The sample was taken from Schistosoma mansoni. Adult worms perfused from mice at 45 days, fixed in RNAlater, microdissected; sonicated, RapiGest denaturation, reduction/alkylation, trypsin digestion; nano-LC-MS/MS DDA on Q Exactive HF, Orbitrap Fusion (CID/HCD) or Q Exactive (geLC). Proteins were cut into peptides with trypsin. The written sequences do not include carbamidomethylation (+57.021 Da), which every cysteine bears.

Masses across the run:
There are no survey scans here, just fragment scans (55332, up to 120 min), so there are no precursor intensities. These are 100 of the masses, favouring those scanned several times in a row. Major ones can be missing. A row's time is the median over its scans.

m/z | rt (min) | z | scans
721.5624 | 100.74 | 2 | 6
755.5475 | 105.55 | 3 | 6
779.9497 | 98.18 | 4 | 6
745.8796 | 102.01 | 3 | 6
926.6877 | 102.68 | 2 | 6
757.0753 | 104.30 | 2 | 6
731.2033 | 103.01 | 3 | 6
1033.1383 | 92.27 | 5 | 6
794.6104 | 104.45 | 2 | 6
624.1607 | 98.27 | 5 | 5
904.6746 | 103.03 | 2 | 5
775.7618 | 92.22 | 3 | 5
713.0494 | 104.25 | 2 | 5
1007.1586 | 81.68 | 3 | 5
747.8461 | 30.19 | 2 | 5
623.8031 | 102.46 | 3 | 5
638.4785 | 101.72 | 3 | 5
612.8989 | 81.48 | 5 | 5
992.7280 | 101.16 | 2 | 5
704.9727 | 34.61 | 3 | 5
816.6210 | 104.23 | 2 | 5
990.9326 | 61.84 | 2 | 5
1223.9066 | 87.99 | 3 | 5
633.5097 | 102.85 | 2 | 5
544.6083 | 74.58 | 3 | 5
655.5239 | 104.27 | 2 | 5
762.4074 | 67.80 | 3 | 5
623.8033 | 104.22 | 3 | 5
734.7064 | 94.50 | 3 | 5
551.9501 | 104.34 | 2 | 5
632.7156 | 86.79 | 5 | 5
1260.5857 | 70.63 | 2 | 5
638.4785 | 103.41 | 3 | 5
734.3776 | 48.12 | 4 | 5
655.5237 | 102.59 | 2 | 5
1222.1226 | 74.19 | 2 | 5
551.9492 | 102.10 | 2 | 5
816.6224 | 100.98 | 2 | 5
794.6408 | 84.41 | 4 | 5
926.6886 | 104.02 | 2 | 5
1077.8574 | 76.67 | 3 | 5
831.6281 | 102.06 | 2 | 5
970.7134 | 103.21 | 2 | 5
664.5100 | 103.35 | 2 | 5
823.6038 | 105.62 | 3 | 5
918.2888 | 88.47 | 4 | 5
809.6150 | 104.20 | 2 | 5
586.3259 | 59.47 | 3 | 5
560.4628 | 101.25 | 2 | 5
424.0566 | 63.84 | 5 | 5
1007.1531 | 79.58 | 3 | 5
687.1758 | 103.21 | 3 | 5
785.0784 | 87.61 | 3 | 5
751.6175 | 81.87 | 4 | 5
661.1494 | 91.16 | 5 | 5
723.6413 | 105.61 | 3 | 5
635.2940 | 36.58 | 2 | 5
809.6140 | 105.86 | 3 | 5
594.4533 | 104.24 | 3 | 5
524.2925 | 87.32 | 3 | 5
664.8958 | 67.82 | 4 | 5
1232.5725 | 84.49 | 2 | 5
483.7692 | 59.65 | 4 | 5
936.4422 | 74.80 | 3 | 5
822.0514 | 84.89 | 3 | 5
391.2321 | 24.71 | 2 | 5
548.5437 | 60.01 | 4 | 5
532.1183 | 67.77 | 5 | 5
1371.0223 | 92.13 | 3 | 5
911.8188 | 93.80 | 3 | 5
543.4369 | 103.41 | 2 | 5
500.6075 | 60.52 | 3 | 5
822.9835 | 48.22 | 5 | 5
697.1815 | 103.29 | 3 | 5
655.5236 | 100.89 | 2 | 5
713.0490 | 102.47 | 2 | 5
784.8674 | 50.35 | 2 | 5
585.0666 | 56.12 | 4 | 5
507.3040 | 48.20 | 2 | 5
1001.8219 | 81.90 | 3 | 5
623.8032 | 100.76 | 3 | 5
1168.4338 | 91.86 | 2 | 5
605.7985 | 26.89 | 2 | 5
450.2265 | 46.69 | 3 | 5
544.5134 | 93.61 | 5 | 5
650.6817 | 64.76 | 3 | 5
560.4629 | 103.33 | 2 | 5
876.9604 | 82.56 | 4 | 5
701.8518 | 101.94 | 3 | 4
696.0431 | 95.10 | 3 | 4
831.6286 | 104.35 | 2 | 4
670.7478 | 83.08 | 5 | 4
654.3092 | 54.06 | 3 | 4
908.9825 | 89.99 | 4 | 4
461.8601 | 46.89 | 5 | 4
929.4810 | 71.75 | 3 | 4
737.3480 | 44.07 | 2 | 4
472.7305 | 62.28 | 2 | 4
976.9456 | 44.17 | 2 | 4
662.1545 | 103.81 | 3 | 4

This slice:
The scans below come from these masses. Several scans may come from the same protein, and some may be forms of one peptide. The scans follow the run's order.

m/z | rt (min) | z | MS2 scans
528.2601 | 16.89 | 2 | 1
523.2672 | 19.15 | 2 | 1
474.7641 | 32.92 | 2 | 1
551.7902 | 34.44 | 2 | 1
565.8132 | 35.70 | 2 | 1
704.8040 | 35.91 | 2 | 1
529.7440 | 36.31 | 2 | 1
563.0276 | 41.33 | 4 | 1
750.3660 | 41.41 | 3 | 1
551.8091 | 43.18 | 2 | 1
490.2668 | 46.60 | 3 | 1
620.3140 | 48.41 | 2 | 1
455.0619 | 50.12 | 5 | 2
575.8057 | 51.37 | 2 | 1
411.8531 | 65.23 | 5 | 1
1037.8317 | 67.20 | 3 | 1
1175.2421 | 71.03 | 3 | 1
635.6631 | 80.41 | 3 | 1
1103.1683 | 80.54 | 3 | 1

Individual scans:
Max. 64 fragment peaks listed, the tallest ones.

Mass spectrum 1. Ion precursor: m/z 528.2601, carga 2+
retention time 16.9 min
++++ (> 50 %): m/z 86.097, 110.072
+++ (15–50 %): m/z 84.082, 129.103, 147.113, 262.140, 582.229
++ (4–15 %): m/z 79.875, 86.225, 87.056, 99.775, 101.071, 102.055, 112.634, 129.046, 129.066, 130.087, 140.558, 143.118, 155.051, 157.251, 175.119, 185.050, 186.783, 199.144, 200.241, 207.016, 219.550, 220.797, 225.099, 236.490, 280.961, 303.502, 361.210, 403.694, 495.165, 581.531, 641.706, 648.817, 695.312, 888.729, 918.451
Possible sequences:
1. HSDQNLVDK (prob. 99%)
Labelled peaks: Imm-K-NH3 at 84.082 | Imm-L/I at 86.097 | Imm-N at 87.056 | Imm-Q at 101.071 | Imm-H at 110.072 | y1-H2O at 129.103 | y1-NH3 at 130.087 | y1 at 147.113 | b2 at 225.099 | y2 at 262.140 | y3 at 361.210 | b5 at 582.229 | b6 at 695.312 | y8 at 918.451

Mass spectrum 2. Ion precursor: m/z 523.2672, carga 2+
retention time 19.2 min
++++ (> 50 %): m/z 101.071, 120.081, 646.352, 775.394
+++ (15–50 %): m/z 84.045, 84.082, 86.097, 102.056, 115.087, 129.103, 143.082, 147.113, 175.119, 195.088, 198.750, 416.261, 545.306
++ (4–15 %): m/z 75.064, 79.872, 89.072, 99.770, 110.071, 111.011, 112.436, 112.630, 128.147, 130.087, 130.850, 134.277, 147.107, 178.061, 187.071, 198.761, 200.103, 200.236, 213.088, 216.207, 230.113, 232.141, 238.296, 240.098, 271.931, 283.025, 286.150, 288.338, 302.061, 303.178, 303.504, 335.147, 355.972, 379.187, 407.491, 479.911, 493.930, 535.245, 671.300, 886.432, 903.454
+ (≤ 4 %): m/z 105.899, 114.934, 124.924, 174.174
Possible sequences:
1. AAQETEIQR (prob. 99%)
Labelled peaks: Imm-E-H2O at 84.045 | Imm-L/I at 86.097 | Imm-Q at 101.071 | Imm-E at 102.056 | a2 at 115.087 | b2 at 143.082 | y1 at 175.119 | int AQ at 200.103 | y2-NH3 at 286.150 | y2 at 303.178 | y3 at 416.261 | y4 at 545.306 | y5 at 646.352 | y6 at 775.394 | y7-NH3 at 886.432 | y7 at 903.454

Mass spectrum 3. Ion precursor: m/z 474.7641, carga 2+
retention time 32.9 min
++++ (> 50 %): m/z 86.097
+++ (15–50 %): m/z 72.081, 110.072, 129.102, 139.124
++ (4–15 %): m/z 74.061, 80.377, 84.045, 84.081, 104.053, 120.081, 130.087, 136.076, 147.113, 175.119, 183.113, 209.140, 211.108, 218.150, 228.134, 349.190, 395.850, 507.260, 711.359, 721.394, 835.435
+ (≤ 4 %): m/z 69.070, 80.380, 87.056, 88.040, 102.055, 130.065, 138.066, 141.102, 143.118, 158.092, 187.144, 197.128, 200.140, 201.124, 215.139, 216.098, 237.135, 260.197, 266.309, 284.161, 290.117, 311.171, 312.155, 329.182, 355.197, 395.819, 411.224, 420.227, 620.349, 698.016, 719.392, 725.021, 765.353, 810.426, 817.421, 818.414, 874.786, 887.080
Possible sequences:
1. INTLSAMAK (prob. 99%)
Labelled peaks: Imm-T at 74.061 | Imm-K-NH3 at 84.081 | Imm-L/I at 86.097 | Imm-N at 87.056 | Imm-M at 104.053 | y1-H2O at 129.102 | y1-NH3 at 130.087 | y1 at 147.113 | int TL-CO at 187.144 | int TL-H2O at 197.128 | a2 at 200.140 | y2-NH3 at 201.124 | b2-NH3 at 211.108 | int TL at 215.139 | int NT at 216.098 | y2 at 218.150 | b2 at 228.134 | int SAM at 290.117 | b3-H2O at 311.171 | b3-NH3 at 312.155 | b3 at 329.182 | y3 at 349.190 | y4 at 420.227 | y5 at 507.260 | y6 at 620.349 | y7 at 721.394 | y8-H2O at 817.421 | y8-NH3 at 818.414 | y8 at 835.435

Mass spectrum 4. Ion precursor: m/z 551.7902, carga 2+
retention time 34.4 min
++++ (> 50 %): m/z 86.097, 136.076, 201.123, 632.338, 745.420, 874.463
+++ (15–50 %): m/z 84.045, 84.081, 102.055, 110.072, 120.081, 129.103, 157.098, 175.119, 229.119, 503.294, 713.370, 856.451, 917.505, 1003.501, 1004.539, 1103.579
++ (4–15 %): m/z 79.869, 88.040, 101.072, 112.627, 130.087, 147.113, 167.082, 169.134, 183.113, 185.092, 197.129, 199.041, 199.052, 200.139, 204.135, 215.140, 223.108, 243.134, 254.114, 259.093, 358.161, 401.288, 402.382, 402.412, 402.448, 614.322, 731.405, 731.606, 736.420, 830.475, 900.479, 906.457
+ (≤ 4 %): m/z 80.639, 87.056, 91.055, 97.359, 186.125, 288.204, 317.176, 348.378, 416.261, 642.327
Possible sequences:
1. VEELESQLR (prob. 99%)
Labelled peaks: Imm-E-H2O at 84.045 | Imm-L/I at 86.097 | Imm-Q at 101.072 | Imm-E at 102.055 | y1 at 175.119 | a2 at 201.123 | int EL-CO at 215.140 | b2 at 229.119 | int EL at 243.134 | int EE at 259.093 | y2 at 288.204 | b3 at 358.161 | y3 at 416.261 | y4 at 503.294 | y5-H2O at 614.322 | y5 at 632.338 | y6 at 745.420 | y7-H2O at 856.451 | y7 at 874.463 | y8 at 1003.501

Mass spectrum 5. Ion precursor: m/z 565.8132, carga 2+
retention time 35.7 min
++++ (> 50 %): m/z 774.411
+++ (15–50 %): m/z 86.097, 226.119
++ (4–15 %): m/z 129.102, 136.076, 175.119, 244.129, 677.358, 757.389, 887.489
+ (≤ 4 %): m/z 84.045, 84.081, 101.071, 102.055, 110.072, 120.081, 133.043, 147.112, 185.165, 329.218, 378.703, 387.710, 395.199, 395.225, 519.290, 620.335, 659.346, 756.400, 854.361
Possible sequences:
1. GSVIPGTGSSIR (prob. 99%)
Labelled peaks: Imm-L/I at 86.097 | y1 at 175.119 | b3-H2O at 226.119 | b3 at 244.129 | y8-H2O²⁺ at 378.703 | y8²⁺ at 387.710 | y5 at 519.290 | y6 at 620.335 | y7-H2O at 659.346 | y7 at 677.358 | y8-NH3 at 757.389 | y8 at 774.411 | y9 at 887.489

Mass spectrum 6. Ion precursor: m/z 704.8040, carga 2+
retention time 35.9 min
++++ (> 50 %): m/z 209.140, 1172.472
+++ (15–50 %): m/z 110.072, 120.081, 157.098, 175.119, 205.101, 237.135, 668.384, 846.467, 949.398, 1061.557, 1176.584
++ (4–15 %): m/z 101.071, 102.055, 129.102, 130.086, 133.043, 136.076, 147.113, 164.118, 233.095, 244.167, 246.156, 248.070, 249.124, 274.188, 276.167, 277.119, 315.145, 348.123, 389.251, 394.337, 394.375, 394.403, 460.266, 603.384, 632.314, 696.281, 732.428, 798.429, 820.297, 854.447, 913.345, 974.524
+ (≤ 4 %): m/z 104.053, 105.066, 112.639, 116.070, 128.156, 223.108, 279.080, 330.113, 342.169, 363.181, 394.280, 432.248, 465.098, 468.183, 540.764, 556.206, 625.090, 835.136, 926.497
Possible sequences:
1. HVPYTDMSDMGR (prob. 90%)
Labelled peaks: Imm-M at 104.053 | Imm-H at 110.072 | Imm-Y at 136.076 | y1 at 175.119 | a2 at 209.140 | b2 at 237.135 | int TDM-H2O at 330.113 | int TDM at 348.123 | y3 at 363.181 | y6 at 696.281 | y10 at 1172.472

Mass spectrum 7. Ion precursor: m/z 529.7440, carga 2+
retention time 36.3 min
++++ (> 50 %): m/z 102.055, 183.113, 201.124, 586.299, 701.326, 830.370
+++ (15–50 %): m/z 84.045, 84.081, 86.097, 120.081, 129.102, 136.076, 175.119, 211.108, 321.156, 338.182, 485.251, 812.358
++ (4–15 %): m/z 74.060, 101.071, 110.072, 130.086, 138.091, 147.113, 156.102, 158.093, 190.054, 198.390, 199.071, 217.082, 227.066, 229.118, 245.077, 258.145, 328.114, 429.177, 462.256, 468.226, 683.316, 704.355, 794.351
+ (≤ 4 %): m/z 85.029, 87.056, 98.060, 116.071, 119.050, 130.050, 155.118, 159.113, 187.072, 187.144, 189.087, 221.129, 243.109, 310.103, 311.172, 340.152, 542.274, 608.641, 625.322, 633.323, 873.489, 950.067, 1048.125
Possible sequences:
1. EVEDTFYR (prob. 99%)
Labelled peaks: Imm-T at 74.060 | Imm-E-H2O at 84.045 | a1 at 102.055 | Imm-F at 120.081 | Imm-Y at 136.076 | y1-NH3 at 158.093 | y1 at 175.119 | int DT-CO at 189.087 | int DT-H2O at 199.071 | a2 at 201.124 | b2-H2O at 211.108 | int DT at 217.082 | int ED-H2O at 227.066 | b2 at 229.118 | int ED at 245.077 | y2-NH3 at 321.156 | y2 at 338.182 | b3-H2O at 340.152 | y3-NH3 at 468.226 | y3 at 485.251 | y4 at 586.299 | y5-H2O at 683.316 | y5 at 701.326 | y6-H2O at 812.358 | y6 at 830.370

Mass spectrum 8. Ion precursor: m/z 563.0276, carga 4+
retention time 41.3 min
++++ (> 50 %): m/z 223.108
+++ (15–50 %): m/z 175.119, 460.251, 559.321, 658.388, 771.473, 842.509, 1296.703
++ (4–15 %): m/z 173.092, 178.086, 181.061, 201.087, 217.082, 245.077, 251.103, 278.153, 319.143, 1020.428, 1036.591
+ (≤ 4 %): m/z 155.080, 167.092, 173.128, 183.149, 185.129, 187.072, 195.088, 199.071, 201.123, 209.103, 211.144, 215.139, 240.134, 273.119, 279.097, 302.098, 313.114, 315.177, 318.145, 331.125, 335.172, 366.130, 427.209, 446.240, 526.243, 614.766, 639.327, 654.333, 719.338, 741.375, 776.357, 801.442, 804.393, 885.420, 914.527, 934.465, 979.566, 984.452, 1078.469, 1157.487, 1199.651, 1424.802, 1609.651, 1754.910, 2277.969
Possible sequences:
1. SYDEGSGEKPYGHALVVGIDR (prob. 99%)
Labelled peaks: int GH-CO at 167.092 | y1 at 175.119 | int AL at 185.129 | int EG at 187.072 | int GH at 195.088 | int HA at 209.103 | int DE-CO at 217.082 | a2 at 223.108 | int DE at 245.077 | b2 at 251.103 | y2-NH3 at 273.119 | int YD at 279.097 | int DEG at 302.098 | int PYG at 318.145 | int EGSG at 331.125 | b3 at 366.130 | int KPYG at 446.240 | y4 at 460.251 | int PYGHA at 526.243 | y5 at 559.321 | int PYGHAL at 639.327 | y6 at 658.388 | y7 at 771.473 | y8 at 842.509 | y9 at 979.566 | y10 at 1036.591 | y11 at 1199.651 | y12 at 1296.703 | y13 at 1424.802 | y17 at 1754.910

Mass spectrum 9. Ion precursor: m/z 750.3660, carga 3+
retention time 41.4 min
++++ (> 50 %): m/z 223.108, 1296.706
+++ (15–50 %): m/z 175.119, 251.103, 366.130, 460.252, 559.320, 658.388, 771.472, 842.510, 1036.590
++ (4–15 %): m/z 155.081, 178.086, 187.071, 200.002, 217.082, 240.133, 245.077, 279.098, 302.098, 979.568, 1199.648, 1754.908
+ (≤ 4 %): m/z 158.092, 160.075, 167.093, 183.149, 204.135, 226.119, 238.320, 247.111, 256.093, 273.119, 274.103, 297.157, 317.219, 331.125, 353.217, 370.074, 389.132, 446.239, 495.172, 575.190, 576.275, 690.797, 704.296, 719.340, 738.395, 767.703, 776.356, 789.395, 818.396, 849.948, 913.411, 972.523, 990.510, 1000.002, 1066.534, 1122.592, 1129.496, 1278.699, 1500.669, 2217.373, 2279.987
The same neutral mass as scan 8, in a different charge state and at about the same time. Recurring here: that scan's y6, y7, y8, y9, y10, y11, y12 and y17.
Possible sequences:
1. SYDEGSGEKPYGHALVVGIDR (prob. 99%)
Labelled peaks: y1-NH3 at 158.092 | y1 at 175.119 | int EG at 187.071 | int DE-CO at 217.082 | a2 at 223.108 | int DE at 245.077 | b2 at 251.103 | int EGS-H2O at 256.093 | y2-NH3 at 273.119 | int EGS at 274.103 | int YD at 279.098 | int DEG at 302.098 | int EGSG at 331.125 | b3 at 366.130 | int DEGS at 389.132 | int KPYG at 446.239 | y4 at 460.252 | b4 at 495.172 | y5 at 559.320 | y6 at 658.388 | b13²⁺ at 704.296 | y7 at 771.472 | y8 at 842.510 | y9 at 979.568 | y19²⁺ at 1000.002 | y10 at 1036.590 | y11 at 1199.648 | y12-H2O at 1278.699 | y12 at 1296.706 | y17 at 1754.908

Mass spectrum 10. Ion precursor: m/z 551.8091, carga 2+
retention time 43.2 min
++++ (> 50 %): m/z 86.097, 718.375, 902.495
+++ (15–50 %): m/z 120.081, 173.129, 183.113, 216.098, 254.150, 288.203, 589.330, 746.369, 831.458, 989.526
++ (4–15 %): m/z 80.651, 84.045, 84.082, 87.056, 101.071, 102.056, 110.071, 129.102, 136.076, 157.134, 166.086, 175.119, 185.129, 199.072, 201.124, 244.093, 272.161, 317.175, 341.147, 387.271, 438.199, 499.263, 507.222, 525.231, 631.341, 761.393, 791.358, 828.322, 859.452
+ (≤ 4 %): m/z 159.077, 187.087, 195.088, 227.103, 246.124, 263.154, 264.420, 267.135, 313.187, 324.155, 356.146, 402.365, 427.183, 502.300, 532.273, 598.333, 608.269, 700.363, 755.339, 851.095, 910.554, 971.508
Possible sequences:
1. ISALESDIVR (prob. 99%)
Labelled peaks: Imm-E-H2O at 84.045 | Imm-L/I at 86.097 | Imm-E at 102.056 | int AL-CO at 157.134 | int SA at 159.077 | a2 at 173.129 | y1 at 175.119 | b2-H2O at 183.113 | int AL at 185.129 | b2 at 201.124 | b3-H2O at 254.150 | b3 at 272.161 | y3 at 387.271 | y4 at 502.300 | y5 at 589.330 | y6-H2O at 700.363 | y6 at 718.375 | y7 at 831.458 | y8 at 902.495 | y9-H2O at 971.508 | y9 at 989.526

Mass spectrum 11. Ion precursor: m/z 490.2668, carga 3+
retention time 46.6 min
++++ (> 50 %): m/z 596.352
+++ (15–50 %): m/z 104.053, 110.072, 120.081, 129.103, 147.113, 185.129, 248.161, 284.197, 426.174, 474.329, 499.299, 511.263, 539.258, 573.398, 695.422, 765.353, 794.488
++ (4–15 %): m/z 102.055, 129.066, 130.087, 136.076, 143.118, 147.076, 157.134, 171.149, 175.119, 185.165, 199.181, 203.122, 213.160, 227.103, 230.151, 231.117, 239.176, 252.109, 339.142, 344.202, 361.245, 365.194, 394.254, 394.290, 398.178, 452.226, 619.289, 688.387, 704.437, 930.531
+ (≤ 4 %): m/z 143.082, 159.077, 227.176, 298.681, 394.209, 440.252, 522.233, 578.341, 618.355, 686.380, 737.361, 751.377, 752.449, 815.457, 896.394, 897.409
Possible sequences:
1. SSNHLPEMVLITK (prob. 99%)
Labelled peaks: Imm-E at 102.055 | Imm-M at 104.053 | Imm-H at 110.072 | y1-H2O at 129.103 | y1-NH3 at 130.087 | a2 at 147.076 | y1 at 147.113 | y2-H2O at 230.151 | y2 at 248.161 | int SNH at 339.142 | int MVL at 344.202 | y3 at 361.245 | int NHL at 365.194 | a4 at 398.178 | b4 at 426.174 | int SNHL at 452.226 | y4 at 474.329 | a5 at 511.263 | b5-NH3 at 522.233 | b5 at 539.258 | y5 at 573.398 | b6-NH3 at 619.289 | y6 at 704.437 | a7 at 737.361 | b7 at 765.353 | b8 at 896.394 | y8 at 930.531

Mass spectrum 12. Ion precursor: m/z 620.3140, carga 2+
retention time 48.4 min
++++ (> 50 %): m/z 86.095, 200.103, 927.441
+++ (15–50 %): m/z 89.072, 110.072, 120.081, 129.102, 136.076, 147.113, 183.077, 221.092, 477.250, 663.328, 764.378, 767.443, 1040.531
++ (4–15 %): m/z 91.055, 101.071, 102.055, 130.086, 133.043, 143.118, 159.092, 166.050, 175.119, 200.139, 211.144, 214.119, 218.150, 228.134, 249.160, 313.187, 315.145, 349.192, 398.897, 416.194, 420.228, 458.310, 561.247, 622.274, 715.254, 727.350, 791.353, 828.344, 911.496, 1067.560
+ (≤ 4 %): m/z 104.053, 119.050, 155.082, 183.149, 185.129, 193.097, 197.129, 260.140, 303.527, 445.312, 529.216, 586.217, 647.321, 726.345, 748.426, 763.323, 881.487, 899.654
Possible sequences:
1. AQIYTWGAMAK (prob. 99%)
Labelled peaks: Imm-L/I at 86.095 | Imm-Q at 101.071 | Imm-M at 104.053 | y1-H2O at 129.102 | y1-NH3 at 130.086 | Imm-Y at 136.076 | y1 at 147.113 | Imm-W at 159.092 | b2-NH3 at 183.077 | b2 at 200.103 | y2-H2O at 200.139 | y2 at 218.150 | b3 at 313.187 | int WGA at 315.145 | y3 at 349.192 | int TWGA at 416.194 | y4 at 420.228 | y5 at 477.250 | y6 at 663.328 | y7 at 764.378 | y8 at 927.441 | y9 at 1040.531

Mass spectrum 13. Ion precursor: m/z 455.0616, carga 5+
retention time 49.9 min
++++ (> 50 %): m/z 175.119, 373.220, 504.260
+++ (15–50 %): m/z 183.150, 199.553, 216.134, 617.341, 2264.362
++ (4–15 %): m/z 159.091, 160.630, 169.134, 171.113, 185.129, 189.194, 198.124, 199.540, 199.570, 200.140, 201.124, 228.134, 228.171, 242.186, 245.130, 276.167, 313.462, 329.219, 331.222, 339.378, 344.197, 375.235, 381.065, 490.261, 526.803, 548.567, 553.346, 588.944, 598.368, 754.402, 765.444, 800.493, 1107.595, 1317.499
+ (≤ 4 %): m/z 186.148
Possible sequences:
1. SKIKPFVKVVNYNHLMPTR (prob. 99%)
Labelled peaks: y1 at 175.119 | b2-H2O at 198.124 | b2 at 216.134 | int VK at 228.171 | int KI at 242.186 | int PF at 245.130 | y2 at 276.167 | b3 at 329.219 | int PFV at 344.197 | y3 at 373.220 | y4 at 504.260 | y5 at 617.341 | y6 at 754.402

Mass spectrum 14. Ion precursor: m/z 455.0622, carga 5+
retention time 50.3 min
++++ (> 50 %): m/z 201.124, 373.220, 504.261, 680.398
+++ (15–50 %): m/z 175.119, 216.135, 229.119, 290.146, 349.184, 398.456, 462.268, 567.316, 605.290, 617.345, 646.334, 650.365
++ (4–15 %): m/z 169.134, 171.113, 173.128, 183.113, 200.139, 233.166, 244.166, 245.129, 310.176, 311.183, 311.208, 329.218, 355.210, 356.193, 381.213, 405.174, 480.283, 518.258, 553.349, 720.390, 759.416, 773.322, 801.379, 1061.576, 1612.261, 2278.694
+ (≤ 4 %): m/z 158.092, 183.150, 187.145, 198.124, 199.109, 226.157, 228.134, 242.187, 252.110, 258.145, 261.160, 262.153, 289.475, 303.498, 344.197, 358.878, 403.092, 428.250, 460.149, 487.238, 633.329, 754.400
Same precursor as scan 13 and at about the same time. Recurring here: scan 13's b2, b3, y1, y3, y4, y5 and y6.
Possible sequences:
1. SKIKPFVKVVNYNHLMPTR (prob. 90%)
Labelled peaks: y1-NH3 at 158.092 | y1 at 175.119 | b2-H2O at 198.124 | b2-NH3 at 199.109 | b2 at 216.135 | b3-H2O at 311.208 | b3 at 329.218 | int PFV at 344.197 | y3-H2O at 355.210 | y3-NH3 at 356.193 | y3 at 373.220 | y4-NH3 at 487.238 | y4 at 504.261 | y5 at 617.345 | y6 at 754.400

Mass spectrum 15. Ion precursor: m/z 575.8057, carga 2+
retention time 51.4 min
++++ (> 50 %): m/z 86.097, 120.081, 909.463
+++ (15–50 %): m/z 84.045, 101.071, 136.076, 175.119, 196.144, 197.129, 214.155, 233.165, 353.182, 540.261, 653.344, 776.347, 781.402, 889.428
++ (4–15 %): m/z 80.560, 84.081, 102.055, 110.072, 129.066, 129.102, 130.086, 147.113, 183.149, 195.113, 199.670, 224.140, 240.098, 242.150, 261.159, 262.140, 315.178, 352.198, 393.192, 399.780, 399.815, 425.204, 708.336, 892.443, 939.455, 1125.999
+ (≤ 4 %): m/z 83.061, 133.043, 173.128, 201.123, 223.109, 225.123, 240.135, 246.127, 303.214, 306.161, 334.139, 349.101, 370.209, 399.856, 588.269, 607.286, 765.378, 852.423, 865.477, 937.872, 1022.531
Possible sequences:
1. QIQQLFSMR (prob. 99%)
Labelled peaks: Imm-Q-NH3 at 84.045 | Imm-L/I at 86.097 | a1 at 101.071 | Imm-F at 120.081 | y1 at 175.119 | a2 at 214.155 | b2-H2O at 224.140 | b2-NH3 at 225.123 | int LF-CO at 233.165 | b2 at 242.150 | int LF at 261.159 | y2 at 306.161 | b3-H2O at 352.198 | b3-NH3 at 353.182 | b3 at 370.209 | y3 at 393.192 | y4 at 540.261 | y5 at 653.344 | y6 at 781.402 | y7-NH3 at 892.443 | y7 at 909.463

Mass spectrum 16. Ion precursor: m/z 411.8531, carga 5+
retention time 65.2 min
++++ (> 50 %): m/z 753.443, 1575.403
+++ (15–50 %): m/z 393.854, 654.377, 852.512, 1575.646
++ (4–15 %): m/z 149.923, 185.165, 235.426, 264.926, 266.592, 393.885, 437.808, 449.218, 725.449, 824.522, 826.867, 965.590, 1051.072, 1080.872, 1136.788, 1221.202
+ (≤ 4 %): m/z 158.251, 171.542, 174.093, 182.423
Possible sequences:
1. LMRPGVVVLVLAGRYAGRK (prob. 60%)
2. anything else (prob. 40%)
Labelled peaks: b6 at 654.377 | a7 at 725.449 | b7 at 753.443 | a8 at 824.522 | b8 at 852.512 | b9 at 965.590

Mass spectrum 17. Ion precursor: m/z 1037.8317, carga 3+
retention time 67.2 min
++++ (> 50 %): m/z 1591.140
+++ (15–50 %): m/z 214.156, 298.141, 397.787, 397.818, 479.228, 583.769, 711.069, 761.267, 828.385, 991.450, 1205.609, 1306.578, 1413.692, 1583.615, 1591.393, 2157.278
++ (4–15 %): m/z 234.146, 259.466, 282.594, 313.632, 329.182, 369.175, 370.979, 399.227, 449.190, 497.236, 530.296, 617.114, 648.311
Possible sequences: none found

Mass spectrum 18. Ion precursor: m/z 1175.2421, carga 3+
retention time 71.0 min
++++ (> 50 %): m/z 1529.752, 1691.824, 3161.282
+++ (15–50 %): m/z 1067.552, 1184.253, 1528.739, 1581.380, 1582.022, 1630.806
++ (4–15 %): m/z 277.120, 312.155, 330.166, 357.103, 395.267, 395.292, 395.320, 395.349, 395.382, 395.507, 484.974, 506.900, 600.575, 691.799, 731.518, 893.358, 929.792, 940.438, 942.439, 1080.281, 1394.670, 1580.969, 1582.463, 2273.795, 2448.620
Possible sequences: none found

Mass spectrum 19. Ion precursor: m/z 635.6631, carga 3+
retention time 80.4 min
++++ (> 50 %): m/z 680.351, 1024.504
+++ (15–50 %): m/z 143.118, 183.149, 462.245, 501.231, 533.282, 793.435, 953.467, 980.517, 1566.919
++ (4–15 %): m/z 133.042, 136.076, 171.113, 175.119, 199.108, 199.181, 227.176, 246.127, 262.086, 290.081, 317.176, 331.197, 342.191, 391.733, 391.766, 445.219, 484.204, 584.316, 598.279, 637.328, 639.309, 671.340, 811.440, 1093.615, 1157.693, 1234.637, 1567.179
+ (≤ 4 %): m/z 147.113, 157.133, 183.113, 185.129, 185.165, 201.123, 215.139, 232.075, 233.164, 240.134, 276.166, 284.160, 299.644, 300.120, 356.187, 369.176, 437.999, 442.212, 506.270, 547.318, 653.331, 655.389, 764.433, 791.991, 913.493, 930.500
Possible sequences:
1. GLPTSTNPIACIFAWTR (prob. 99%)
Labelled peaks: Imm-C(cam) at 133.042 | a2 at 143.118 | int IA-CO at 157.133 | b2 at 171.113 | y1 at 175.119 | int IA at 185.129 | int PT at 199.108 | int AC at 232.075 | y2 at 276.166 | int PIAC at 442.212 | y3-NH3 at 445.219 | y3 at 462.245 | int PTSTN at 501.231 | y4 at 533.282 | int PTSTNP at 598.279 | b7 at 671.340 | y5 at 680.351 | y6 at 793.435 | y7 at 953.467 | y8 at 1024.504 | y10 at 1234.637
Further peaks fit a co-eluting peptide: ARPGTTVQFLCELSTITGMKGGKVFWMR, 5+, precursor 635.13. Ions: b6 at 584.316 | y4 at 639.309 | b8 at 811.440 | y8 at 980.517

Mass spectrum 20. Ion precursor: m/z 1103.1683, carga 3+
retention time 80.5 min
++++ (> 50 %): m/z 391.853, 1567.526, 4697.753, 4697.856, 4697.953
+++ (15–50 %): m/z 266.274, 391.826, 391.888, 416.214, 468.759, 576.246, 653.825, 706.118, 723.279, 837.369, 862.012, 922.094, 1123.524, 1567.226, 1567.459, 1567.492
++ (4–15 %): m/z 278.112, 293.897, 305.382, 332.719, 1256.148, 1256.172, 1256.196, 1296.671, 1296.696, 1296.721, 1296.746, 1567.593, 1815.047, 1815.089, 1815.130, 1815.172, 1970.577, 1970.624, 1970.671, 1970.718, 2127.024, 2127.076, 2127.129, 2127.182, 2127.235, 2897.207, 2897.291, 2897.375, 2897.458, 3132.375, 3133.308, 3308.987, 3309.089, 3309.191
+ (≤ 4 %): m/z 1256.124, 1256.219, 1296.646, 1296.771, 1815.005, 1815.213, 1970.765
Possible sequences:
1. NYDGDVQSDVIAQGYGSLGLMTSVLM(+15.99)CPDGK as its M+1 isotope (prob. 30%)
2. NYDGDVQSDVIAQ(+0.98)GYGSLGLMTSVLM(+15.99)CPDGK (prob. 15%)
3. NYDGDVQ(+0.98)SDVIAQGYGSLGLMTSVLM(+15.99)CPDGK (prob. 15%)
4. anything else (prob. 40%)
Labelled peaks (first sequence): b2 at 278.112 | y4 at 416.214 | y5 at 576.246 | y6 at 723.279 | y10 at 1123.524 | y28-NH3 at 2897.375

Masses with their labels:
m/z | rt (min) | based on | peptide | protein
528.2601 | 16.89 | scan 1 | HSDQNLVDK | Eukaryotic translation initiation factor 5 (G4LVM9)
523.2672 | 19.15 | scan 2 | AAQETEIQR | Leucine-rich repeat flightless-interacting protein 2 (A0A5K4F4D7)
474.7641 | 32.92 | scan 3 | INTLSAMAK | Eukaryotic translation initiation factor 5 (G4LVM9)
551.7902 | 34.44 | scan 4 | VEELESQLR | Leucine-rich repeat flightless-interacting protein 2 (A0A5K4F4D7)
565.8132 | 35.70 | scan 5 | GSVIPGTGSSIR | Leucine-rich repeat flightless-interacting protein 2 (A0A5K4F4D7)
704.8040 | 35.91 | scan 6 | HVPYTDMSDMGR | Leucine-rich repeat flightless-interacting protein 2 (A0A5K4F4D7)
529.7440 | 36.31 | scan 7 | EVEDTFYR | Eukaryotic translation initiation factor 5 (G4LVM9)
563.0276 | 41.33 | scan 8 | SYDEGSGEKPYGHALVVGIDR | Large ribosomal subunit protein eL27 (G4VF81)
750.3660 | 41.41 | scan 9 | SYDEGSGEKPYGHALVVGIDR | Large ribosomal subunit protein eL27 (G4VF81)
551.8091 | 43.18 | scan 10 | ISALESDIVR | Leucine-rich repeat flightless-interacting protein 2 (A0A5K4F4D7)
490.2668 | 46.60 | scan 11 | SSNHLPEMVLITK | Leucine-rich repeat flightless-interacting protein 2 (A0A5K4F4D7)
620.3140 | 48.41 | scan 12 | AQIYTWGAMAK | Eukaryotic translation initiation factor 5 (G4LVM9)
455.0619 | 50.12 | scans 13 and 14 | SKIKPFVKVVNYNHLMPTR | Large ribosomal subunit protein eL27 (G4VF81)
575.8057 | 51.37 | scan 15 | QIQQLFSMR | Leucine-rich repeat flightless-interacting protein 2 (A0A5K4F4D7)
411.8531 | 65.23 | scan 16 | LMRPGVVVLVLAGRYAGRK (uncertain) | Large ribosomal subunit protein eL27 (G4VF81), if the peptide is right
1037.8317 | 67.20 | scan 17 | unlabelled | -
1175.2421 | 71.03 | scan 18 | unlabelled | -
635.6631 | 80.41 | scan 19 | GLPTSTNPIACIFAWTR | Isocitrate dehydrogenase [NADP] (A0A3Q0KRX7)
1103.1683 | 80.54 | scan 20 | NYDGDVQSDVIAQGYGSLGLMTSVLM(+15.99)CPDGK as its M+1 isotope (only a guess) | Isocitrate dehydrogenase [NADP] (A0A3Q0KRX7), if the peptide is right

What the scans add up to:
- Scans 1, 3, 7 and 12: 4 peptides of Eukaryotic translation initiation factor 5 (G4LVM9). These scans cover residues 8-15, 211-219, 310-320 and 325-333 of its 436 residues.
- Scans 2, 4, 5, 6, 10, 11 and 15: 7 peptides of Leucine-rich repeat flightless-interacting protein 2 (A0A5K4F4D7). These scans cover residues 5-25, 260-272, 289-297, 304-312, 364-373 and 433-444 of its 453 residues.
- Scans 8, 9, 13 and 14: 2 peptides of Large ribosomal subunit protein eL27 (G4VF81). These scans cover residues 35-55 and 73-91 of its 143 residues. Scan 16 may belong here too.